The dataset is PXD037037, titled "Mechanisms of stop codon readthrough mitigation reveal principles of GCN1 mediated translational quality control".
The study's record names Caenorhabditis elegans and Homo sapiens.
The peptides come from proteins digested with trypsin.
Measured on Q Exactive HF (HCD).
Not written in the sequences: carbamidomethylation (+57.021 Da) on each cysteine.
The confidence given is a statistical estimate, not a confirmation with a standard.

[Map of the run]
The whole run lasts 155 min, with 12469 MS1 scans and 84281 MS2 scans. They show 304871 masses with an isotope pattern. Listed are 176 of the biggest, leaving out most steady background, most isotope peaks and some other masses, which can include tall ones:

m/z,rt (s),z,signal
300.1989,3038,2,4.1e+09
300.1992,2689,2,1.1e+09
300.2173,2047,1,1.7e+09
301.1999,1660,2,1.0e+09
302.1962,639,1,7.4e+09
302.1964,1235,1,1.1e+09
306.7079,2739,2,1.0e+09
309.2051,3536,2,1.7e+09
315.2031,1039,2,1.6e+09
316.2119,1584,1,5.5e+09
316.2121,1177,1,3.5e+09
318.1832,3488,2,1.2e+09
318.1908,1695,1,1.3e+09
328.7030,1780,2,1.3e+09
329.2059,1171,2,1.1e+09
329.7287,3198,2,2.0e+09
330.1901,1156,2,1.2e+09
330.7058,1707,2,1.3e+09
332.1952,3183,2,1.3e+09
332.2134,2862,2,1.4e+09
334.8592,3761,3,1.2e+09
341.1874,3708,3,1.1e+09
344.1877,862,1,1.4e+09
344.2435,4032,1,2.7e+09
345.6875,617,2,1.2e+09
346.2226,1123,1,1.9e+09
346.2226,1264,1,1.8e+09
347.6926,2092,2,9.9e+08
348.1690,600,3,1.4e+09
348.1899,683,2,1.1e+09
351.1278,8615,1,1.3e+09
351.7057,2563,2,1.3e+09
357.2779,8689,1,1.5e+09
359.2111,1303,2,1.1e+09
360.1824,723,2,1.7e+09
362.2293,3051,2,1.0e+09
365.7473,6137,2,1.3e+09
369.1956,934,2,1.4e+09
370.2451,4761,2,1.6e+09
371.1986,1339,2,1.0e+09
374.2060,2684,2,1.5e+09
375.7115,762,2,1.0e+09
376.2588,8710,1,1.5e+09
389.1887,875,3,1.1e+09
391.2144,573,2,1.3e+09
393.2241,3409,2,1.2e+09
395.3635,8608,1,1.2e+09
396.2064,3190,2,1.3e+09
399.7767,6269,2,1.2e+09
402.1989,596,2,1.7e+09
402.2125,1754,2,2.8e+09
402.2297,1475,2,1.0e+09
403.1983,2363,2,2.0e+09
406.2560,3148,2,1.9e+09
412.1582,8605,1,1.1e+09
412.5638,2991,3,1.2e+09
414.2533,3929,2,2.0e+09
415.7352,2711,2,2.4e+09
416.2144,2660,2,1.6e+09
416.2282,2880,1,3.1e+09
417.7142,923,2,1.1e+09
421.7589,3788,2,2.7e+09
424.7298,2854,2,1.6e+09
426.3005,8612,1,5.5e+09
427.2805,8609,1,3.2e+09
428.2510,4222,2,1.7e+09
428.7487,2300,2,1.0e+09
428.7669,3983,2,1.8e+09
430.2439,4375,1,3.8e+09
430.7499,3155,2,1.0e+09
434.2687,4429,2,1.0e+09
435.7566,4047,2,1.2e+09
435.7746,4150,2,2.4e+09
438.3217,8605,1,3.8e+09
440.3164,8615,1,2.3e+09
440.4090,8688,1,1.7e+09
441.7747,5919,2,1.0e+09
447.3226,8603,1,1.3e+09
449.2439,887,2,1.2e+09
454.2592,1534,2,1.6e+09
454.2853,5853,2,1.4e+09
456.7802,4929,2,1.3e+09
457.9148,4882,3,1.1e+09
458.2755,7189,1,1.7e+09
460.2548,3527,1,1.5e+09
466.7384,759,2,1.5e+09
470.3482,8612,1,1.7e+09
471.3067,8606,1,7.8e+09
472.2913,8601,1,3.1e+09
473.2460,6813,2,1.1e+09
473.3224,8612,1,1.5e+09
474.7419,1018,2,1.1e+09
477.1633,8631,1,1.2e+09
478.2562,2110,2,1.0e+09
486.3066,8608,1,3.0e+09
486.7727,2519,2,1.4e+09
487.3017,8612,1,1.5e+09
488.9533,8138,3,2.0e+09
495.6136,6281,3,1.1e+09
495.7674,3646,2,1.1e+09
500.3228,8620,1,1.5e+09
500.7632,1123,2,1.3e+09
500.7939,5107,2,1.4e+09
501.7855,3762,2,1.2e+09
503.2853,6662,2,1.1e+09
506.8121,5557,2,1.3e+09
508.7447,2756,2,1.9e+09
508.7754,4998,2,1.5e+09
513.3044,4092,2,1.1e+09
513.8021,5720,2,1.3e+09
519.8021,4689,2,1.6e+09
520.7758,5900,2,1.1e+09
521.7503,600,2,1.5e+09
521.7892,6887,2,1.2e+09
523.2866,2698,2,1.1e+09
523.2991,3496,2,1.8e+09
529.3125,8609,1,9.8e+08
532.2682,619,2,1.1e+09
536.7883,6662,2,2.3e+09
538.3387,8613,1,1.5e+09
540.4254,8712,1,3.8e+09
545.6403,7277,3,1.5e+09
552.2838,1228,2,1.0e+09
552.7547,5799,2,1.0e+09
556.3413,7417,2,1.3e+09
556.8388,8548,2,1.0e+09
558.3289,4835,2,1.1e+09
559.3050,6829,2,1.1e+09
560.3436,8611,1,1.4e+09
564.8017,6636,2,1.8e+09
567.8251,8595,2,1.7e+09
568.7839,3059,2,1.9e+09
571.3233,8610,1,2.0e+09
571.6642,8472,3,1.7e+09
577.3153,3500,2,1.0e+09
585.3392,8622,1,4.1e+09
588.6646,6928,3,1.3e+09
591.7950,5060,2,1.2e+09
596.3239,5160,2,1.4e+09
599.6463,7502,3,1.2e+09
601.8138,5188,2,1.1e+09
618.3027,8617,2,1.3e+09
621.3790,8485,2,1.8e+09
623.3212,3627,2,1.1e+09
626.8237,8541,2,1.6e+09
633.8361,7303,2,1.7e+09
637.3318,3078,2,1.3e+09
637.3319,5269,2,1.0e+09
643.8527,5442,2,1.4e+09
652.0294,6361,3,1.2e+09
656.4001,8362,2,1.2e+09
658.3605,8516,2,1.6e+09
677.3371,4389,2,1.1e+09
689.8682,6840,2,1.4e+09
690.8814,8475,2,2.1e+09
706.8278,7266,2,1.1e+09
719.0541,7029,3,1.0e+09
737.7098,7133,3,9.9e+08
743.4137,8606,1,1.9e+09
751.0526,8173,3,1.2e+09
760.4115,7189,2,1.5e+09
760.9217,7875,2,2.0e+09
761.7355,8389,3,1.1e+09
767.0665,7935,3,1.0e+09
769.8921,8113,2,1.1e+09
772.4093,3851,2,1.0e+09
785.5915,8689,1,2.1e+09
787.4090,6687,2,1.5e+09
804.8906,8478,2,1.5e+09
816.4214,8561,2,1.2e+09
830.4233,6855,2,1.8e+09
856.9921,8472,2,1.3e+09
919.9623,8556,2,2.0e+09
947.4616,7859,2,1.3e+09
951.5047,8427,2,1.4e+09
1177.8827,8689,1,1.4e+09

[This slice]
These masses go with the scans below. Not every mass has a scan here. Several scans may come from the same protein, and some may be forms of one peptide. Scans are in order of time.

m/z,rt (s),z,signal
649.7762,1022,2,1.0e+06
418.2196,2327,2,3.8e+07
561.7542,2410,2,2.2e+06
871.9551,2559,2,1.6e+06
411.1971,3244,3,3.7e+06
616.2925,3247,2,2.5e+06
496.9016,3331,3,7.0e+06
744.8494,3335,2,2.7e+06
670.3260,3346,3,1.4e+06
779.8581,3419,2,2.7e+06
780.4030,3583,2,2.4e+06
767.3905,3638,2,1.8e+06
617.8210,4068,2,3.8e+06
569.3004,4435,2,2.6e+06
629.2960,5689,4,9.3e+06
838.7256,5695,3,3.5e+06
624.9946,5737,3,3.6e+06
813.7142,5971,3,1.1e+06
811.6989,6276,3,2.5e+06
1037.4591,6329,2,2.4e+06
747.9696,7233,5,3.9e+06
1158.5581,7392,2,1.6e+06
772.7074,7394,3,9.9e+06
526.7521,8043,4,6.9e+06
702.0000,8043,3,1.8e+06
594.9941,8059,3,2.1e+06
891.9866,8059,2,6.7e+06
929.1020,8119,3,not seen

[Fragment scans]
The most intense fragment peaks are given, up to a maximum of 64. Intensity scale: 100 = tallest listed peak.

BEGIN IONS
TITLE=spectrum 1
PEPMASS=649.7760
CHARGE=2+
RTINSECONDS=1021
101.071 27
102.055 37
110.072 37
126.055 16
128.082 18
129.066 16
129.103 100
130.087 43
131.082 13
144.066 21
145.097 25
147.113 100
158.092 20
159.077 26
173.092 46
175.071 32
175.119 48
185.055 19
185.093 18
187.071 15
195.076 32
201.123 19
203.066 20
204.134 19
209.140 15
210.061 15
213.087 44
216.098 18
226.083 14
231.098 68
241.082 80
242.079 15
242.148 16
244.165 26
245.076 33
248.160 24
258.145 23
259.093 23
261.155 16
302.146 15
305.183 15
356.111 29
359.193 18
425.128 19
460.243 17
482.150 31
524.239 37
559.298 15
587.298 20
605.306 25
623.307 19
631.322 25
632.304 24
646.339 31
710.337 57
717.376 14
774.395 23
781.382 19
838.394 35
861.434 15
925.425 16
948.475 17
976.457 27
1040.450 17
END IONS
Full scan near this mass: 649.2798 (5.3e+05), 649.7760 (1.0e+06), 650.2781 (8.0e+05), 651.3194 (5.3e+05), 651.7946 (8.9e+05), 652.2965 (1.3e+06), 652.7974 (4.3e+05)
Top hit: EEDSGASVM(ox)ETK [99%]
Protein: Uncharacterized protein (C09F9.1, O62058)
What each peak is: y1 = 147.113, y2 = 248.160, y4 = 524.239, y5 = 623.307, y6 = 710.337, y7 = 781.382, y8 = 838.394, y9 = 925.425, y10 = 1040.450, b2 = 259.093, y1-H2O = 129.103, y1-NH3 = 130.087, y3-H2O = 359.193, y4-CH4SO = 460.243, y5-H2O = 605.306, y6-CH4SO = 646.339, y7-CH4SO = 717.376, y8-CH4SO = 774.395, y9-CH4SO = 861.434, y10-CH4SO = 976.457, b2-H2O = 241.082, b3-H2O = 356.111, a1 = 102.055, a2 = 231.098, internal SGA = 216.098, internal ASV = 258.145

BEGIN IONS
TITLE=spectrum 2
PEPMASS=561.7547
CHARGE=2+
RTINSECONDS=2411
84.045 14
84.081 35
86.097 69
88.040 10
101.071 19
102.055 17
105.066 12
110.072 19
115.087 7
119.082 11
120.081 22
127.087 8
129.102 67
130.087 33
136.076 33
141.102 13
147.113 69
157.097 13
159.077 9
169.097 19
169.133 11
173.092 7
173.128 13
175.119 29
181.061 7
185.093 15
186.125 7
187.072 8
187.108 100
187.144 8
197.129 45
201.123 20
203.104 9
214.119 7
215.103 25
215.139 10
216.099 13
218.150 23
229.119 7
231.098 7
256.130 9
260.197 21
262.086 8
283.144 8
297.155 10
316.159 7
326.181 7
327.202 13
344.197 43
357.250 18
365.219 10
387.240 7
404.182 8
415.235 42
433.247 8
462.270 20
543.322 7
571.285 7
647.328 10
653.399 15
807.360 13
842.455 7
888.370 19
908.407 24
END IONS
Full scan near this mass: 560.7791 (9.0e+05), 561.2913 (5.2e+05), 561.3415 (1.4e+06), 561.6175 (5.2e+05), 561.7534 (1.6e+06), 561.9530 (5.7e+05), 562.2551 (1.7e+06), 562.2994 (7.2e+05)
Top hit: DVTCEEEIK [99%]
Protein: Titin homolog (ttn-1, G4SLH0)
What each peak is: y1 = 147.113, y2 = 260.197, y5 = 647.328, y6 = 807.360, y6++ = 404.182, y7 = 908.407, b2 = 215.103, y1-H2O = 129.102, y1-NH3 = 130.087, a1 = 88.040, a2 = 187.108, immonium E-H2O = 84.045, immonium K-NH3 = 84.081, immonium L/I = 86.097, immonium E = 102.055
Probable co-eluting peptide: VREADSDDAAPAQPLK, 3+, precursor 561.62. Ions: y3 = 357.250, b5 = 571.285, y6 = 653.399, b8 = 888.370

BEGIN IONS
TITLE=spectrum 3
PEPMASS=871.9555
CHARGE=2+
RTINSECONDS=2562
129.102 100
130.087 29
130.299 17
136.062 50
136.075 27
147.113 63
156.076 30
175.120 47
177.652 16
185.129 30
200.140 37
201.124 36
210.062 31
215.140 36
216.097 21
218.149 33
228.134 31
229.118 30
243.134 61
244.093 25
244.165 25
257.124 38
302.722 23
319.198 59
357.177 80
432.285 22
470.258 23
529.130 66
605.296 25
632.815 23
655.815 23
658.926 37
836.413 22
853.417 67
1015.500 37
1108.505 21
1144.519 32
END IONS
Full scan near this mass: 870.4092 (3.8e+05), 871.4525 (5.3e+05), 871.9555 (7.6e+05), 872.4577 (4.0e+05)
Top hit: IENLKEDEHTTITAK at M+1 [99%]
Protein: Nicotinic receptor-associated protein 4 (nra-4, H2KYE0)
What each peak is: y1 = 147.113, y2 = 218.149, y3 = 319.198, y4 = 432.285, y9 = 1015.500, b2 = 243.134, b3 = 357.177, b4 = 470.258, b10++ = 605.296, b11++ = 655.815, y1-H2O = 129.102, y1-NH3 = 130.087, y2-H2O = 200.140, y2-NH3 = 201.124, a2 = 215.140

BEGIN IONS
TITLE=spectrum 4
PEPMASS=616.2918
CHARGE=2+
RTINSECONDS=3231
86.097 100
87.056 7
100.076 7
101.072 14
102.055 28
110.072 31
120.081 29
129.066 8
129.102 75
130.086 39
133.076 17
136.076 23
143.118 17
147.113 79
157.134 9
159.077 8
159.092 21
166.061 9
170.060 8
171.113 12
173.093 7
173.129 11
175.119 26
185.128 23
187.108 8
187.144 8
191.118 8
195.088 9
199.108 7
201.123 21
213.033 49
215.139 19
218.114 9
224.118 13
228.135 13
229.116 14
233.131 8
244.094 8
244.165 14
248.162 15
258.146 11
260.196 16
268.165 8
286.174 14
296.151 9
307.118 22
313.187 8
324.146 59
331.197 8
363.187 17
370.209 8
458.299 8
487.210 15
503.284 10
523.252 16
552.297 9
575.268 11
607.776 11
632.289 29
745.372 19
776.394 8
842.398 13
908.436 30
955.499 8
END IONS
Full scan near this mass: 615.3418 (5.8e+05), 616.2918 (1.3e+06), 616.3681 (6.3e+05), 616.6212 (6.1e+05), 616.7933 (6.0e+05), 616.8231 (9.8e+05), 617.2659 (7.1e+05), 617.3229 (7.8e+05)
Top hit: WHYLGPDSEK [99%]
Protein: Suppressor of aph-1 (sao-1, C6KRN1)
What each peak is: y1 = 147.113, y3 = 363.187, y5 = 575.268, y6 = 632.289, y7 = 745.372, y8 = 908.436, y9++ = 523.252, b2 = 324.146, b3 = 487.210, y1-H2O = 129.102, y1-NH3 = 130.086, y2-H2O = 258.146, a2 = 296.151, precursor-NH3++ = 607.776, internal LG-CO = 143.118, internal LG = 171.113, internal LGP = 268.165, immonium L/I = 86.097, immonium E = 102.055, immonium H = 110.072, immonium Y = 136.076, immonium W = 159.092

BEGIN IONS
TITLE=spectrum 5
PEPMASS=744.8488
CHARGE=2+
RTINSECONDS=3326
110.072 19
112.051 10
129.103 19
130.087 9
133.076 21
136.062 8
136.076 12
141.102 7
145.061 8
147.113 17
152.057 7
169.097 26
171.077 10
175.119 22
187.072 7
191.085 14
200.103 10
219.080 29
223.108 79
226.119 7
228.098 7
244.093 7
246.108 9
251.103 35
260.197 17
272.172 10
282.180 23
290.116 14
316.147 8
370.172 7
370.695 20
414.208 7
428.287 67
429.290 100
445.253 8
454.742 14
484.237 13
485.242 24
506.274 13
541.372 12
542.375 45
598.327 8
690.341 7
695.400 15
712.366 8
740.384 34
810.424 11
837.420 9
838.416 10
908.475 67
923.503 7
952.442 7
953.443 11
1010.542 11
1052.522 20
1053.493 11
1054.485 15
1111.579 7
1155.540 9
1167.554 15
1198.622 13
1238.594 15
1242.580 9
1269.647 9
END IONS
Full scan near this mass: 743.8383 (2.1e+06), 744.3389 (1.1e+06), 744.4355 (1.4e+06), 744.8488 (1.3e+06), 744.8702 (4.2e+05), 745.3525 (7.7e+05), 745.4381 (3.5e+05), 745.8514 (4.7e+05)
Top hit: SYADGSPAPHSFPR [99%]
Protein: Nicotinic receptor-associated protein 4 (nra-4, H2KYE0)
What each peak is: y1 = 175.119, y2 = 272.172, y4 = 506.274, y6 = 740.384, y8 = 908.475, y8++ = 454.742, y10 = 1052.522, y11 = 1167.554, y12 = 1238.594, b2 = 251.103, a2 = 223.108, internal ADG = 244.093, immonium H = 110.072, immonium Y = 136.076

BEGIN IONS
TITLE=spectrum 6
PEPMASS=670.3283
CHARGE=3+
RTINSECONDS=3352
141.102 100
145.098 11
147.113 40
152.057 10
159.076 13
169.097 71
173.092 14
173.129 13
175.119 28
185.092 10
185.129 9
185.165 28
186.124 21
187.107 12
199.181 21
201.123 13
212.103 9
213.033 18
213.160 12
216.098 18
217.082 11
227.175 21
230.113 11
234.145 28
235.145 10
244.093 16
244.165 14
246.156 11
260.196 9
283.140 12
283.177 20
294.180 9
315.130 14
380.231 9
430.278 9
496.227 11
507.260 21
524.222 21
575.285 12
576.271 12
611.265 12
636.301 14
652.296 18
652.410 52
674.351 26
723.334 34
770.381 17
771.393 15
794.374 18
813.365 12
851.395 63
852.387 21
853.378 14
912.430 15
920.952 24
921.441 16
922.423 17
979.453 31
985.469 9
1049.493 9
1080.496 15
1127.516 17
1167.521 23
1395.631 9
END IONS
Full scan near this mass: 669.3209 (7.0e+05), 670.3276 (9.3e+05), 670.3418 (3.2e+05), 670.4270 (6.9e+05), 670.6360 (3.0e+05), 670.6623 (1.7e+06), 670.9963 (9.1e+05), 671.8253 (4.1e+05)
Top hit: APPGKYEVSTGAGASECISK [99%]
Protein: Nicotinic receptor-associated protein 4 (nra-4, H2KYE0)
What each peak is: y1 = 147.113, y2 = 234.145, y4 = 507.260, y5 = 636.301, y6 = 723.334, y7 = 794.374, y8 = 851.395, y9 = 922.423, y10 = 979.453, y11 = 1080.496, y12 = 1167.521, y14 = 1395.631, y18++ = 920.952, b2 = 169.097, a2 = 141.102, internal TG = 159.076, internal IS-CO = 173.129, internal GK = 186.124, internal VS = 187.107, internal IS = 201.123, internal TGA-H2O = 212.103, internal GAS = 216.098, internal SE = 217.082, internal TGA = 230.113, internal PGK = 283.177, internal PPGK = 380.231, internal PGKYE = 575.285, internal PGKYEV = 674.351

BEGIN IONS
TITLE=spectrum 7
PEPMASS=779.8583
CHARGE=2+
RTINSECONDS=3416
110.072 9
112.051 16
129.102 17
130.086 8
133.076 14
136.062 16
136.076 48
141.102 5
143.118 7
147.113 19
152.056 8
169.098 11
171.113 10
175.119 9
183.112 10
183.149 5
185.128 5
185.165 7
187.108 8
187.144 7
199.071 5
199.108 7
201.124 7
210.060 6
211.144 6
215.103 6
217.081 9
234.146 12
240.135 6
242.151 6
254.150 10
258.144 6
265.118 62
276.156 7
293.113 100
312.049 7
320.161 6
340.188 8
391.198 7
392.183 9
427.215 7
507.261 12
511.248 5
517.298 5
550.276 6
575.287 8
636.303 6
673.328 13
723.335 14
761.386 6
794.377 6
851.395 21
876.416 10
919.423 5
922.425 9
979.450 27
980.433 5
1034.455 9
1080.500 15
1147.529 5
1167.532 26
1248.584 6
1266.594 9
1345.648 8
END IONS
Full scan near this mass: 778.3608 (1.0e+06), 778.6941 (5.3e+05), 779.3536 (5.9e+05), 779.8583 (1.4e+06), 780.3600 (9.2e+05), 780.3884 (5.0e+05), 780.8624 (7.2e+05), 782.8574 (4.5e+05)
Against scan 6, this peptide measures about 450.26 Da lighter. The peaks in common include that scan's y5, y6, y7, y8, y9, y10, y11 and y12.
Top hit: YEVSTGAGASECISK [99%]
Protein: Nicotinic receptor-associated protein 4 (nra-4, H2KYE0)
What each peak is: y1 = 147.113, y2 = 234.146, y4 = 507.261, y5 = 636.303, y6 = 723.335, y7 = 794.377, y8 = 851.395, y9 = 922.425, y10 = 979.450, y11 = 1080.500, y12 = 1167.532, y13 = 1266.594, b2 = 293.113, b3 = 392.183, y1-H2O = 129.102, y1-NH3 = 130.086, y13-H2O = 1248.584, b11-H2O = 1034.455, a2 = 265.118, internal VS-H2O = 169.098, internal IS-H2O = 183.112, internal VS = 187.108, internal SE-H2O = 199.071, internal IS = 201.124, internal SE = 217.081, immonium Y = 136.076

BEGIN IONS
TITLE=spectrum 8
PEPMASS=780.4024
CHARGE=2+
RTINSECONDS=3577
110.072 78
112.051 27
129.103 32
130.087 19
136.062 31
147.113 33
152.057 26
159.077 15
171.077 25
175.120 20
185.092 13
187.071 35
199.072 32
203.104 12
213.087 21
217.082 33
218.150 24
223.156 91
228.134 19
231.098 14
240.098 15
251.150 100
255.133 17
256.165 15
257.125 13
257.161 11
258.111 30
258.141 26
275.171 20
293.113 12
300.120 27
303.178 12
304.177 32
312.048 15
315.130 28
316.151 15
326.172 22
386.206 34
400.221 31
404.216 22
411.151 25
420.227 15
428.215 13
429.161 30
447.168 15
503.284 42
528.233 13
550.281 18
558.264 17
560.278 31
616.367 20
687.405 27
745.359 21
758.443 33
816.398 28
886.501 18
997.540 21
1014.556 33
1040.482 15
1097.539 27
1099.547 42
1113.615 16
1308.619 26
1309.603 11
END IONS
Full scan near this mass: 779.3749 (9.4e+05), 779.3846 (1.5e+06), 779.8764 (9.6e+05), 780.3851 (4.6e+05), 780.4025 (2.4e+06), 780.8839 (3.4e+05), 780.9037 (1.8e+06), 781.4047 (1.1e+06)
Top hit: ETSEVQQAAIVEQK [99%]
Protein: Titin homolog (ttn-1, G4SLH0)
What each peak is: y1 = 147.113, y2 = 275.171, y3 = 404.216, y4 = 503.284, y5 = 616.367, y6 = 687.405, y7 = 758.443, y8 = 886.501, y9 = 1014.556, b2 = 231.098, b4 = 447.168, y1-H2O = 129.103, y1-NH3 = 130.087, y2-H2O = 257.161, y3-H2O = 386.206, y9-NH3 = 997.540, b2-H2O = 213.087, b3-H2O = 300.120, b4-H2O = 429.161, b5-H2O = 528.233, b10-NH3 = 1040.482, a2 = 203.104, internal AAI = 256.165, internal SEV = 316.151

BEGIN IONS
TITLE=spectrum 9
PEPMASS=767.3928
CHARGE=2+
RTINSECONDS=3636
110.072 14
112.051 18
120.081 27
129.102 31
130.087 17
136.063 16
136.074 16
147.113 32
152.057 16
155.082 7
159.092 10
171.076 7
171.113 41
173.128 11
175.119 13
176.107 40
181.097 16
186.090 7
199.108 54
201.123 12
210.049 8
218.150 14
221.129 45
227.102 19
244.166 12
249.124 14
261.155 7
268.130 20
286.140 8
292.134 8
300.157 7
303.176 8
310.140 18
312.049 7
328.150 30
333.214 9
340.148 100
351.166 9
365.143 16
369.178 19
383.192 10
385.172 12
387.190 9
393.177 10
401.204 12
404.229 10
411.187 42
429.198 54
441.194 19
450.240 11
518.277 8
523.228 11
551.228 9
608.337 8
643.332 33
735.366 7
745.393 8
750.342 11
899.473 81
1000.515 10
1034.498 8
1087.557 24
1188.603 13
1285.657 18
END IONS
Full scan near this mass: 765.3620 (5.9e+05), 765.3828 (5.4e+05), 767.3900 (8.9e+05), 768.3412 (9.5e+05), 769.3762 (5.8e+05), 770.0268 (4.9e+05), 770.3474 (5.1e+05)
Top hit: FTPTSTPGHFQSVK [99%]
Protein: Nicotinic receptor-associated protein 4 (nra-4, H2KYE0)
What each peak is: y1 = 147.113, y3 = 333.214, y5 = 608.337, y6 = 745.393, y8 = 899.473, y8++ = 450.240, y9 = 1000.515, y10 = 1087.557, y11 = 1188.603, y12 = 1285.657, y12++ = 643.332, b2 = 249.124, y1-H2O = 129.102, y1-NH3 = 130.087, a2 = 221.129, internal PTS-H2O = 268.130, internal PTS = 286.140, internal TPT = 300.157, internal TPTS = 387.190, immonium H = 110.072, immonium F = 120.081

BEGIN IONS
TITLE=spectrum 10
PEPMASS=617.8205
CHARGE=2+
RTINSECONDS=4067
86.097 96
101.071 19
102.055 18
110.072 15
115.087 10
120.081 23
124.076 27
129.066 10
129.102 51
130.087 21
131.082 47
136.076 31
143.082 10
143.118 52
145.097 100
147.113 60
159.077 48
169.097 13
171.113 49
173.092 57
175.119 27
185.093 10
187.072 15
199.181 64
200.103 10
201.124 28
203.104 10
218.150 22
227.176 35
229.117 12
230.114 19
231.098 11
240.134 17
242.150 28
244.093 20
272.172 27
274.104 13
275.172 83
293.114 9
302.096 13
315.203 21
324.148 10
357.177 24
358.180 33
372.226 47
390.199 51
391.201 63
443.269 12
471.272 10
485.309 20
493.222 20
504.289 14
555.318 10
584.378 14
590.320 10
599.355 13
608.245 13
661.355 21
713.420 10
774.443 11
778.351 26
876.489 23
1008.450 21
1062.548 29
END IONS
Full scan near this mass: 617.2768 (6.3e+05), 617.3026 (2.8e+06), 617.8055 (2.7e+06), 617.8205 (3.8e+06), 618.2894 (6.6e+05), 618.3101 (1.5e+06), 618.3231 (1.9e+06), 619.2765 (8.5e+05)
Top hit: TAGEYEVLGPAK [99%]
Protein: Uncharacterized protein (C09F9.1, O62058)
What each peak is: y1 = 147.113, y2 = 218.150, y3 = 315.203, y4 = 372.226, y5 = 485.309, y6 = 584.378, y7 = 713.420, y8 = 876.489, y10 = 1062.548, b2 = 173.092, b3 = 230.114, y1-H2O = 129.102, y1-NH3 = 130.087, y2-NH3 = 201.124, a2 = 145.097, immonium L/I = 86.097, immonium E = 102.055, immonium Y = 136.076

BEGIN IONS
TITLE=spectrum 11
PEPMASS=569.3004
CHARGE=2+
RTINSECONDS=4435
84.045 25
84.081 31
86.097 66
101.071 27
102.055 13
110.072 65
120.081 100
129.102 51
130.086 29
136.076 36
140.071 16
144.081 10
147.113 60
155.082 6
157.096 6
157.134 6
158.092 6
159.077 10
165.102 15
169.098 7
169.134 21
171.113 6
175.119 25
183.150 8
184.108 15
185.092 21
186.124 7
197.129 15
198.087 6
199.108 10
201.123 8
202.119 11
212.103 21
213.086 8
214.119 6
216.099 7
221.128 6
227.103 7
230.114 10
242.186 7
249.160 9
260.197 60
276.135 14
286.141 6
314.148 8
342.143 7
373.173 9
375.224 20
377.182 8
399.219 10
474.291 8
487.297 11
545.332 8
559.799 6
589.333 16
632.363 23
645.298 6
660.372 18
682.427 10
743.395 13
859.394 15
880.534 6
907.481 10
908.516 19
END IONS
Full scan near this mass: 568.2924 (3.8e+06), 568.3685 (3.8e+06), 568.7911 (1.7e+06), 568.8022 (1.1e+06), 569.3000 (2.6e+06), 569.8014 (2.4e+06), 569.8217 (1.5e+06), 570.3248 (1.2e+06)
Top hit: QTFQSAVDLK at M+1 [90%]
Protein: 39S ribosomal protein L55, mitochondrial (mrpl-55, Q9TYJ8)
What each peak is: y1 = 147.113, y2 = 260.197, y3 = 375.224, y4 = 474.291, y5 = 545.332, y6 = 632.363, y8 = 907.481, b2 = 230.114, b3 = 377.182, y1-H2O = 129.102, y1-NH3 = 130.086, y2-H2O = 242.186, y7-NH3 = 743.395, b2-H2O = 212.103, b2-NH3 = 213.086, b6-H2O = 645.298, b8-H2O = 859.394, a1 = 101.071, a2 = 202.119, precursor-H2O++ = 559.799, internal SA = 159.077, internal AV = 171.113, internal QS-H2O = 198.087, internal QS = 216.099, internal FQ = 276.135, internal AVD = 286.141, internal SAVD = 373.173, immonium Q-NH3 = 84.045, immonium K-NH3 = 84.081, immonium L/I = 86.097, immonium F = 120.081

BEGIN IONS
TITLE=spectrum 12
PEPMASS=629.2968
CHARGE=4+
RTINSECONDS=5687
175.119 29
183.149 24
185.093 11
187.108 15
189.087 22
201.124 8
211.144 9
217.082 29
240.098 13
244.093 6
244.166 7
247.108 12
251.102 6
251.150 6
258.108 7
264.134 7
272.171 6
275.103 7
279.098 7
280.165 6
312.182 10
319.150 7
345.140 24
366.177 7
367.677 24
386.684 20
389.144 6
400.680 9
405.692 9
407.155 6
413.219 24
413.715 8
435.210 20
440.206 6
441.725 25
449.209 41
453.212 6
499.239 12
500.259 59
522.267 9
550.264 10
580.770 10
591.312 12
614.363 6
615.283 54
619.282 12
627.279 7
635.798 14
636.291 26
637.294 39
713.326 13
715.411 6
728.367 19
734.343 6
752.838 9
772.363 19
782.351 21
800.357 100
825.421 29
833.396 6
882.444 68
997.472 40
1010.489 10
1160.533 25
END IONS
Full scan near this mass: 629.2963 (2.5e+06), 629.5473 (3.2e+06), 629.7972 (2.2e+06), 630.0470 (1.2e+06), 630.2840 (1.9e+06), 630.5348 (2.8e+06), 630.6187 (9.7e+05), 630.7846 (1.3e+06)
Top hit: SPSHLDYPISEQYDGPLDSTHR [99%]
Protein: 63 kDa sperm flagellar membrane protein (CELE_ZC247.1, G5EBP5)
What each peak is: y1 = 175.119, y2 = 312.182, y4 = 500.259, y5 = 615.283, y6 = 728.367, y7 = 825.421, y8 = 882.444, y8++ = 441.725, y9 = 997.472, y9++ = 499.239, y10 = 1160.533, y10++ = 580.770, y13++ = 752.838, b2 = 185.093, b5 = 522.267, b6 = 637.294, b6++ = 319.150, b7 = 800.357, b7++ = 400.680, b8++ = 449.209, b9 = 1010.489, y11-H2O++ = 635.798, y11-NH3++ = 636.291, b6-H2O = 619.282, b7-H2O = 782.351, b8-H2O++ = 440.206, a7 = 772.363, internal PI-CO = 183.149, internal ST = 189.087, internal IS = 201.124, internal PI = 211.144, internal SE = 217.082, internal EQ-H2O = 240.098, internal DY-CO = 251.102, internal HL = 251.150, internal EQ = 258.108, internal DY = 279.098, internal SEQ = 345.140, internal HLD = 366.177, internal QYD = 407.155, internal SHLD = 453.212, internal PSHLD = 550.264, internal PSHLDY = 713.326

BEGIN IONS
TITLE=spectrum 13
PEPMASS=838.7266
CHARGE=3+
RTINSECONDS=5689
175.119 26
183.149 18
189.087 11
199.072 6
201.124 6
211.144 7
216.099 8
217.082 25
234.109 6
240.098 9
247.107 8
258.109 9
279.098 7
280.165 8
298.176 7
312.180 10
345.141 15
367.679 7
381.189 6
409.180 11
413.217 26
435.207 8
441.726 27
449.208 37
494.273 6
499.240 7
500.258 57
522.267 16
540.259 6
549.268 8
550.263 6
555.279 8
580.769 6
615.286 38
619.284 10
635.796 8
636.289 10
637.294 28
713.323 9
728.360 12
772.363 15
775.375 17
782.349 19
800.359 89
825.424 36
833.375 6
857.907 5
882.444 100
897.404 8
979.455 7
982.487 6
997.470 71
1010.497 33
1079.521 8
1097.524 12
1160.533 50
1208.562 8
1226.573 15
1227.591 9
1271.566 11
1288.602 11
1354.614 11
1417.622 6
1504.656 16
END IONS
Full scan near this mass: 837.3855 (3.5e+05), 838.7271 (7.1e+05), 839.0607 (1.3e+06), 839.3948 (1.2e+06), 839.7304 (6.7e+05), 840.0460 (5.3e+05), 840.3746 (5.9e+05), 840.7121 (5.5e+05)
The same neutral mass as scan 12, at another charge and at about the same time. Shared peaks include scan 12's y6, y7, y8, y8++, y9, y9++, y10 and y10++.
Top hit: SPSHLDYPISEQYDGPLDSTHR [99%]
Protein: 63 kDa sperm flagellar membrane protein (CELE_ZC247.1, G5EBP5)
What each peak is: y1 = 175.119, y2 = 312.180, y4 = 500.258, y5 = 615.286, y6 = 728.360, y7 = 825.424, y7++ = 413.217, y8 = 882.444, y8++ = 441.726, y9 = 997.470, y9++ = 499.240, y10 = 1160.533, y10++ = 580.769, y11 = 1288.602, y12 = 1417.622, y13 = 1504.656, y15++ = 857.907, b4 = 409.180, b5 = 522.267, b6 = 637.294, b7 = 800.359, b8 = 897.404, b8++ = 449.208, b9 = 1010.497, b10 = 1097.524, b10++ = 549.268, b11 = 1226.573, b12 = 1354.614, y9-H2O = 979.455, y11-NH3 = 1271.566, y11-H2O++ = 635.796, y11-NH3++ = 636.289, b6-H2O = 619.284, b7-H2O = 782.349, b10-H2O = 1079.521, b10-H2O++ = 540.259, b11-H2O = 1208.562, a4 = 381.189, a5 = 494.273, a7 = 772.363, internal PI-CO = 183.149, internal ST = 189.087, internal SE-H2O = 199.072, internal IS = 201.124, internal PI = 211.144, internal SE = 217.082, internal EQ-H2O = 240.098, internal EQ = 258.109, internal DY = 279.098, internal PIS-H2O = 280.165, internal PIS = 298.176, internal SEQ = 345.141, internal PSHLD = 550.263, internal PISEQ = 555.279, internal PSHLDY = 713.323

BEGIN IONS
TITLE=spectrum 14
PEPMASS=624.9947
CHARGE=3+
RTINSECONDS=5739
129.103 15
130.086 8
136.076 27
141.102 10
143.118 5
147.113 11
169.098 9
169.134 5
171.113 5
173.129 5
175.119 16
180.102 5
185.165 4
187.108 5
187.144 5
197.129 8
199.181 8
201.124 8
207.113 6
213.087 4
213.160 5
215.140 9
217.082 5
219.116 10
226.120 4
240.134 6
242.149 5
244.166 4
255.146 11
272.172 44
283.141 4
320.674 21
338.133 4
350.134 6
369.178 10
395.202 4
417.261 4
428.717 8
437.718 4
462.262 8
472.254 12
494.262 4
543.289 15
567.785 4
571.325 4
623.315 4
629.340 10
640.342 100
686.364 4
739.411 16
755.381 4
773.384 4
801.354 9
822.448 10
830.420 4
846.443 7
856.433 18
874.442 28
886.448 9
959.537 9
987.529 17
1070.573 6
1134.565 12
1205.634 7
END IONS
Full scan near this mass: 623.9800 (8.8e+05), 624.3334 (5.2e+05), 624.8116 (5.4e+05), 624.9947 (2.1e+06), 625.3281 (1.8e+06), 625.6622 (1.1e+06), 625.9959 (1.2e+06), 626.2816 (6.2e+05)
Top hit: FIRPDGSTIM(ox)VPAAEPR [99%]
Protein: 39S ribosomal protein L55, mitochondrial (mrpl-55, Q9TYJ8)
What each peak is: y1 = 175.119, y2 = 272.172, y4 = 472.254, y5 = 543.289, y6 = 640.342, y6++ = 320.674, y7 = 739.411, y8 = 886.448, b3 = 417.261, b5 = 629.340, b6 = 686.364, b8 = 874.442, b9 = 987.529, b9++ = 494.262, b10 = 1134.565, b10++ = 567.785, y2-NH3 = 255.146, y6-NH3 = 623.315, y8-CH4SO = 822.448, b7-H2O = 755.381, b8-H2O = 856.433, b8-H2O++ = 428.717, a8 = 846.443, a9 = 959.537, internal PA-CO = 141.102, internal PA = 169.098, internal VP-CO = 169.134, internal TI-CO = 187.144, internal VP = 197.129, internal PD = 213.087, internal TI = 215.140, internal PAA = 240.134, internal PAAE = 369.178

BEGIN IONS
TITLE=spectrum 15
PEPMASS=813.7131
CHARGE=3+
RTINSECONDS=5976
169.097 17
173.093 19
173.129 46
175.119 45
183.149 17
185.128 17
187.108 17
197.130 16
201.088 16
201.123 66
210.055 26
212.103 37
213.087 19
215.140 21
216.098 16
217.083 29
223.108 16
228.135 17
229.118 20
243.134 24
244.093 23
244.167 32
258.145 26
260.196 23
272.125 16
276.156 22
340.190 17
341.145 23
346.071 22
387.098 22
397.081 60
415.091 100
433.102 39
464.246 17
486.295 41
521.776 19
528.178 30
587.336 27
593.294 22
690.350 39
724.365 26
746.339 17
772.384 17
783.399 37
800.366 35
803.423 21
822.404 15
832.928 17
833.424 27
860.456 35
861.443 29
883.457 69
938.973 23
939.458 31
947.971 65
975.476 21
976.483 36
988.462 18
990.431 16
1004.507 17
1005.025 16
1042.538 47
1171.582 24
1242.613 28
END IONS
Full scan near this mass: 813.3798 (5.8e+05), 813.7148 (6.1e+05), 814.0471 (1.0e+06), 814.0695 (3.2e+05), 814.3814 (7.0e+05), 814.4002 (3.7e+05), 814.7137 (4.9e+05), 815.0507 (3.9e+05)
Top hit: SPSHLDYPVSESYDGPLETTSR at M+2 [90%]
Protein: 63 kDa sperm flagellar membrane protein (CELE_ZC247.1, G5EBP5)
What each peak is: y1 = 175.119, y4 = 464.246, y5 = 593.294, y7 = 803.423, y8 = 860.456, y9 = 975.476, b3 = 272.125, b7 = 800.366, y9 13C = 976.483

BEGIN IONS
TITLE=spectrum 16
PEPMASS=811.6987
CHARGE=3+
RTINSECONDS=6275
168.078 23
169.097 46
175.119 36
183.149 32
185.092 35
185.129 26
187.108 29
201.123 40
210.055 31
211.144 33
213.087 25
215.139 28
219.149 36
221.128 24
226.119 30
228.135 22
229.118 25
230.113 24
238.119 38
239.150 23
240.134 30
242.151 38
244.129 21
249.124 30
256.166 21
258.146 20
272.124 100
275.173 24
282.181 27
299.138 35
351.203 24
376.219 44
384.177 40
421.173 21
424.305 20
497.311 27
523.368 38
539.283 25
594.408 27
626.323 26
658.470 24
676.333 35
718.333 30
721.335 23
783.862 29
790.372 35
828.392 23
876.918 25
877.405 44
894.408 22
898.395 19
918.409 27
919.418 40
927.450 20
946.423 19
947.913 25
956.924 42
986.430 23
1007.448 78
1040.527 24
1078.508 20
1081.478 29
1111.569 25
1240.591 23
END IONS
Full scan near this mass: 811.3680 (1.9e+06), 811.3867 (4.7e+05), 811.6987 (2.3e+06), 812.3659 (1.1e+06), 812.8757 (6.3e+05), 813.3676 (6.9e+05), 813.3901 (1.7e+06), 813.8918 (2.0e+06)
Top hit: unidentified

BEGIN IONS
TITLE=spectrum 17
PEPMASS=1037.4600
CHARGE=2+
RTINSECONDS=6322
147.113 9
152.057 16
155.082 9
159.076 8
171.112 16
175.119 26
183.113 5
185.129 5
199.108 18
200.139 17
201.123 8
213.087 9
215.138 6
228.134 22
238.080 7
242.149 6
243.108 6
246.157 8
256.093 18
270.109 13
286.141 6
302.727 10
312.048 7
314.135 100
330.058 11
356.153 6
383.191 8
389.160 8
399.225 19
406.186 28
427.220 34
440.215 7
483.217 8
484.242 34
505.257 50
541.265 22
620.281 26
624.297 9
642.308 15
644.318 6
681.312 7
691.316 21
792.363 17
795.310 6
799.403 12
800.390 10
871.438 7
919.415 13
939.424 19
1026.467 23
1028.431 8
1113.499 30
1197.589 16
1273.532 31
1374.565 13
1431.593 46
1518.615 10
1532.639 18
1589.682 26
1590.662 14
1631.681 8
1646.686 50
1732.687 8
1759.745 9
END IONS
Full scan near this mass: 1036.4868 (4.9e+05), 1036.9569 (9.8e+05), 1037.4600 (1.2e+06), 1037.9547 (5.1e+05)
Top hit: no peptide assigned

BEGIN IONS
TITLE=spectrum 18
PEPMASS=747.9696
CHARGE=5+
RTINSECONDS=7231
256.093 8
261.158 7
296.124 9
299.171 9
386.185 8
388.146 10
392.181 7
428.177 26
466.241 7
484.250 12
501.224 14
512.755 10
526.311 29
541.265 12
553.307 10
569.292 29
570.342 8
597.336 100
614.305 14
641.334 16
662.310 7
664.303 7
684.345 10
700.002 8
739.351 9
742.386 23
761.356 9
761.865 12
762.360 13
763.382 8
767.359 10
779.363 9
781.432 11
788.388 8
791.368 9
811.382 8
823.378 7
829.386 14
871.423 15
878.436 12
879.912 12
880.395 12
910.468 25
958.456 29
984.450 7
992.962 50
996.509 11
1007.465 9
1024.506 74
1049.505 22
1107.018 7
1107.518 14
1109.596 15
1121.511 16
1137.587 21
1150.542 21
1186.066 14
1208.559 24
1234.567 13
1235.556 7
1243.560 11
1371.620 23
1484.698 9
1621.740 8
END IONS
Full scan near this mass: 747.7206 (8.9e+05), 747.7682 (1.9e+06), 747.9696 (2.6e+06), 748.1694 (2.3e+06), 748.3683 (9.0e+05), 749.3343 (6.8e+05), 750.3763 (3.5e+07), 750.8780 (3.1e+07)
Top hit: REPTLPSENILNASDLPEHHLYSYSETDTIHR at M+1 [95%]
Protein: 63 kDa sperm flagellar membrane protein (CELE_ZC247.1, G5EBP5)
What each peak is: y4 = 526.311, y5 = 641.334, y6 = 742.386, y7 = 871.423, y8 = 958.456, y9 = 1121.511, y10 = 1208.559, y11 = 1371.620, y12 = 1484.698, y13 = 1621.740, y13++ = 811.382, y13+++ = 541.265, y14++ = 879.912, y16++ = 992.962, y16+++ = 662.310, y17++ = 1049.505, y17+++ = 700.002, y18++ = 1107.018, y19++ = 1150.542, y19+++ = 767.359, y20++ = 1186.066, b4 = 484.250, b5 = 597.336, b5++ = 299.171, b7 = 781.432, b8 = 910.468, b9 = 1024.506, b9++ = 512.755, b10 = 1137.587, b10++ = 569.292, y16-NH3++ = 984.450, y21-NH3++ = 1234.567, b4-H2O = 466.241, b9-NH3 = 1007.465, a9 = 996.509, a10 = 1109.596, internal NASD = 388.146, internal PSEN = 428.177, internal PEHH = 501.224, internal PEHHL = 614.305, y18++ 13C = 1107.518

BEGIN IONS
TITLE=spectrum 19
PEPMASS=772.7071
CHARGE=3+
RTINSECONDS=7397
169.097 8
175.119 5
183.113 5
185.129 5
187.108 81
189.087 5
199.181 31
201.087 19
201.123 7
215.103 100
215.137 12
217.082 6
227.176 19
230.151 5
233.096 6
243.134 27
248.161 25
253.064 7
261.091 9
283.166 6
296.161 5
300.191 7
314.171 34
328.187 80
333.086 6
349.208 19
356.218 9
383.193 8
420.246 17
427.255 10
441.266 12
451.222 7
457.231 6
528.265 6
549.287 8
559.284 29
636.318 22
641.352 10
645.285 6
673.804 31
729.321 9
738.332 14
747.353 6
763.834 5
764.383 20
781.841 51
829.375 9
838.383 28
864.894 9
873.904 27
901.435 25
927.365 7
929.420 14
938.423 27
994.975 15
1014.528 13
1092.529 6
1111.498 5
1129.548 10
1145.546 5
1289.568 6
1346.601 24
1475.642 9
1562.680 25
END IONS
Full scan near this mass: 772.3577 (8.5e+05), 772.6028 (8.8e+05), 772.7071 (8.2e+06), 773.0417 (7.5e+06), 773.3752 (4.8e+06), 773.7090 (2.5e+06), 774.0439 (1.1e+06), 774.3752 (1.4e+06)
Top hit: DVIIEALSEGCDLHQSEATTK [99%]
Protein: Nicotinic receptor-associated protein 4 (nra-4, H2KYE0)
What each peak is: y2 = 248.161, y3 = 349.208, y4 = 420.246, y5 = 549.287, y6 = 636.318, y7 = 764.383, y8 = 901.435, y8++ = 451.222, y9 = 1014.528, y10 = 1129.548, y11 = 1289.568, y12 = 1346.601, y12++ = 673.804, y13 = 1475.642, y13++ = 738.332, y14 = 1562.680, y14++ = 781.841, y15++ = 838.383, y16++ = 873.904, y17++ = 938.423, y18++ = 994.975, b2 = 215.103, b3 = 328.187, b4 = 441.266, b6 = 641.352, y2-H2O = 230.151, y7-NH3 = 747.353, y13-H2O++ = 729.321, y15-H2O++ = 829.375, y16-H2O++ = 864.894, y17-H2O++ = 929.420, y20-NH3++ = 1092.529, a2 = 187.108, a3 = 300.191, internal LS-H2O = 183.113, internal AL = 185.129, internal SE-CO = 189.087, internal II-CO = 199.181, internal EA = 201.087, internal LS = 201.123, internal IE-CO = 215.137, internal SE = 217.082, internal II = 227.176, internal IE = 243.134, internal IEA-H2O = 296.161, internal IEA = 314.171, internal GCD = 333.086, internal IIE = 356.218, internal IIEA = 427.255

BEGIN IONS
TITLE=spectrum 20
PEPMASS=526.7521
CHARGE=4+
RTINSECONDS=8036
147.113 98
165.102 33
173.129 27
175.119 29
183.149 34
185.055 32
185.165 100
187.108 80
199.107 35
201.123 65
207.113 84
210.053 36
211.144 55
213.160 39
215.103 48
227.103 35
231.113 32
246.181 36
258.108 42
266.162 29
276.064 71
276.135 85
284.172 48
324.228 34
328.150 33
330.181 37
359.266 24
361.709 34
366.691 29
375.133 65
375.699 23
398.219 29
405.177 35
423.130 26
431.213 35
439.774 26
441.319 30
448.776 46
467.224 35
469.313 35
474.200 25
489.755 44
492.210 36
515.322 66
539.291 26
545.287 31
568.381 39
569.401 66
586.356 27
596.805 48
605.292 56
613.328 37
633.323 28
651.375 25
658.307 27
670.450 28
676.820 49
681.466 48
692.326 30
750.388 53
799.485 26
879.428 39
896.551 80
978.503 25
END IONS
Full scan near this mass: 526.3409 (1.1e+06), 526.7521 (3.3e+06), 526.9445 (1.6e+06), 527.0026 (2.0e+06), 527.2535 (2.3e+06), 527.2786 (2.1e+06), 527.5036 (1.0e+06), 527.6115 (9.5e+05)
Top hit: ISFQEFCDVVEHTEVHK [99%]
Protein: Protein phosphatase 2B regulatory subunit cnb-1 (cnb-1, G5EDN6)
What each peak is: y1 = 147.113, y2 = 284.172, y5 = 613.328, y6 = 750.388, y6++ = 375.699, y7 = 879.428, y8 = 978.503, y8++ = 489.755, y9++ = 539.291, y10++ = 596.805, y11++ = 676.820, b2 = 201.123, b5 = 605.292, y2-H2O = 266.162, y6-H2O++ = 366.691, y7-H2O++ = 431.213, b3-H2O = 330.181, a2 = 173.129, internal CDV = 375.133, internal FQE = 405.177, internal VEHT = 467.224, internal CDVV = 474.200, internal SFQE = 492.210
Probable co-eluting peptide: LHFFM(ox)PGFAPLSAK, 3+, precursor 526.94. Ions: b3 = 398.219, y5 = 515.322, b4 = 545.287, y6 = 586.356, b5 = 692.326

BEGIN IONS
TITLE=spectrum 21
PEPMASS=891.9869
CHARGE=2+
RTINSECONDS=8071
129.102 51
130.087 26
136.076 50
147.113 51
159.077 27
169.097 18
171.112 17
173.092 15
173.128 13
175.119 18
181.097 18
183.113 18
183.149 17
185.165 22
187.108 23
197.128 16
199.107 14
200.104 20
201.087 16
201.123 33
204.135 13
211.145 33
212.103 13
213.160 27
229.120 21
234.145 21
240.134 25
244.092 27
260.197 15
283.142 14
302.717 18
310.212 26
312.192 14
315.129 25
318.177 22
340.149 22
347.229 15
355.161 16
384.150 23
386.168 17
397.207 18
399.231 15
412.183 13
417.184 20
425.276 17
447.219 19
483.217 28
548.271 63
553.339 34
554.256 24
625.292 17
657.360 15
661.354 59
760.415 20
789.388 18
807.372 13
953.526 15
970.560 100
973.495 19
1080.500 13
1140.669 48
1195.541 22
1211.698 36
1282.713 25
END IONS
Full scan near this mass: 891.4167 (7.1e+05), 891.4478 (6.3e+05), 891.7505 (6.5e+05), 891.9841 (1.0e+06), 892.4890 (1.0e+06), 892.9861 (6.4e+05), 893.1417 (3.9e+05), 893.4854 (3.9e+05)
Top hit: GTVDGAAAGLPLVLTENGK [99%]
Protein: Nicotinic receptor-associated protein 4 (nra-4, H2KYE0)
What each peak is: y1 = 147.113, y2 = 204.135, y3 = 318.177, y4 = 447.219, y5 = 548.271, y6 = 661.354, y7 = 760.415, y9 = 970.560, y11 = 1140.669, y12 = 1211.698, y13 = 1282.713, b2 = 159.077, y1-H2O = 129.102, y1-NH3 = 130.087, y2-NH3 = 187.108, y9-NH3 = 953.526, b3-H2O = 240.134, b4-H2O = 355.161, b5-H2O = 412.183, b6-H2O = 483.217, b7-H2O = 554.256, b8-H2O = 625.292, internal GL = 171.112, internal TV-CO = 173.128, internal TV-H2O = 183.113, internal LP-CO = 183.149, internal LV-CO = 185.165, internal GAA = 200.104, internal TV = 201.123, internal LP = 211.145, internal LV = 213.160, internal EN = 244.092, internal PLV = 310.212, internal DGAA = 315.129

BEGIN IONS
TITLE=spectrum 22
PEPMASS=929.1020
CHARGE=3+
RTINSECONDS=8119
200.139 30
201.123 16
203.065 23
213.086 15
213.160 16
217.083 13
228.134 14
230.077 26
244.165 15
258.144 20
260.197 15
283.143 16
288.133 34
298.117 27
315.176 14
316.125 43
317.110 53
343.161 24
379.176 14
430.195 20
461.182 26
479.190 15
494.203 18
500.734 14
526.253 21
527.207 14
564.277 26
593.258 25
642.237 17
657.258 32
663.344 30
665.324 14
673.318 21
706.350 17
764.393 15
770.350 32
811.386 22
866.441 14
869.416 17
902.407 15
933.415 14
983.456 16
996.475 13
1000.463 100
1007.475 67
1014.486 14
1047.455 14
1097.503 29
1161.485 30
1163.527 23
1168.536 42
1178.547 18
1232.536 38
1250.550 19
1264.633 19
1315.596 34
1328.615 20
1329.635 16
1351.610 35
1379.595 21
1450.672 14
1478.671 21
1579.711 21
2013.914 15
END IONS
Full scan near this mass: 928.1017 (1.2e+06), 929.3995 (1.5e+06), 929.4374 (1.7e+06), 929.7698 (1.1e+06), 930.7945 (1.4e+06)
Top hit: SDNLNDIPLSHEVTSYPTEFSYEK [99%]
Protein: 63 kDa sperm flagellar membrane protein (CELE_ZC247.1, G5EBP5)
What each peak is: y4 = 526.253, y5 = 673.318, y8 = 1000.463, y8++ = 500.734, y9 = 1163.527, y10 = 1250.550, y11 = 1351.610, y12 = 1450.672, y13 = 1579.711, y15++ = 902.407, y17 = 2013.914, y17++ = 1007.475, y20++ = 1178.547, b2 = 203.065, b3 = 317.110, b4 = 430.195, b8 = 869.416, y2-H2O = 258.144, y10-H2O = 1232.536, b5-NH3 = 527.207, b6-NH3 = 642.237, b17-NH3++ = 933.415, b18-H2O++ = 983.456, internal NL-CO = 200.139, internal LS = 201.123, internal NL = 228.134, internal DN = 230.077, internal DNL = 343.161, internal PLSHE = 564.277, internal PLSHEV = 663.344

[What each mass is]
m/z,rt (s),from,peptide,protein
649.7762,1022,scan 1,EEDSGASVM(ox)ETK,C09F9.1
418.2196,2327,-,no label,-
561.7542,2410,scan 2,DVTCEEEIK,ttn-1
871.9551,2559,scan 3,IENLKEDEHTTITAK at M+1,nra-4
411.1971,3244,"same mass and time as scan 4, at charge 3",WHYLGPDSEK,sao-1
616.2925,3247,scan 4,WHYLGPDSEK,sao-1
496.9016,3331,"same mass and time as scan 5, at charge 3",SYADGSPAPHSFPR,nra-4
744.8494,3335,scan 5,SYADGSPAPHSFPR,nra-4
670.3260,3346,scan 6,APPGKYEVSTGAGASECISK,nra-4
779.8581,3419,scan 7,YEVSTGAGASECISK,nra-4
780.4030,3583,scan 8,ETSEVQQAAIVEQK,ttn-1
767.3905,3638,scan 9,FTPTSTPGHFQSVK,nra-4
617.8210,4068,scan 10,TAGEYEVLGPAK,C09F9.1
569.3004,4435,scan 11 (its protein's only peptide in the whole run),QTFQSAVDLK at M+1,mrpl-55 (rests on one peptide)
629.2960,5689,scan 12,SPSHLDYPISEQYDGPLDSTHR,63 kDa sperm flagellar membrane protein (G5EBP5)
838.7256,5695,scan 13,SPSHLDYPISEQYDGPLDSTHR,63 kDa sperm flagellar membrane protein (G5EBP5)
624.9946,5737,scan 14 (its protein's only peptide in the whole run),FIRPDGSTIM(ox)VPAAEPR,mrpl-55 (rests on one peptide)
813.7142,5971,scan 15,SPSHLDYPVSESYDGPLETTSR at M+2,63 kDa sperm flagellar membrane protein (G5EBP5)
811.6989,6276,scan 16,no label,-
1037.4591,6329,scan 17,no label,-
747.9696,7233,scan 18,REPTLPSENILNASDLPEHHLYSYSETDTIHR at M+1,63 kDa sperm flagellar membrane protein (G5EBP5)
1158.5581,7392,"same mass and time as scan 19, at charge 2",DVIIEALSEGCDLHQSEATTK,nra-4
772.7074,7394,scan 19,DVIIEALSEGCDLHQSEATTK,nra-4
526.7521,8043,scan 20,ISFQEFCDVVEHTEVHK,cnb-1
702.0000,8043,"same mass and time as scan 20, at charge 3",ISFQEFCDVVEHTEVHK,cnb-1
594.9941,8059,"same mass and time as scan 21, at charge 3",GTVDGAAAGLPLVLTENGK,nra-4
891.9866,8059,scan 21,GTVDGAAAGLPLVLTENGK,nra-4
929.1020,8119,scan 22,SDNLNDIPLSHEVTSYPTEFSYEK,63 kDa sperm flagellar membrane protein (G5EBP5)

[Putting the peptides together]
- Scans 1 and 10: 2 peptides of Uncharacterized protein (C09F9.1, O62058). These scans cover residues 2-13 and 53-64 of its 131 residues.
- Scans 2 and 8: 2 peptides of Titin homolog (ttn-1, G4SLH0). These scans cover residues 4702-4710 and 6741-6754 of its 18562 residues.
- Scans 3, 5, 6, 7, 9, 19 and 21: 7 peptides of Nicotinic receptor-associated protein 4 (nra-4, H2KYE0). These scans cover residues 119-137, 154-173, 342-356, 773-786, 895-915 and 937-950 of its 1123 residues.
- Scans 11 and 14: 2 peptides of 39S ribosomal protein L55, mitochondrial (mrpl-55, Q9TYJ8). These scans cover residues 50-76 of its 125 residues.
- Scans 12, 13, 15, 18 and 22: 4 peptides of 63 kDa sperm flagellar membrane protein (CELE_ZC247.1, G5EBP5). These scans cover residues 994-1015, 2303-2324, 3711-3734 and 4043-4074 of its 4389 residues.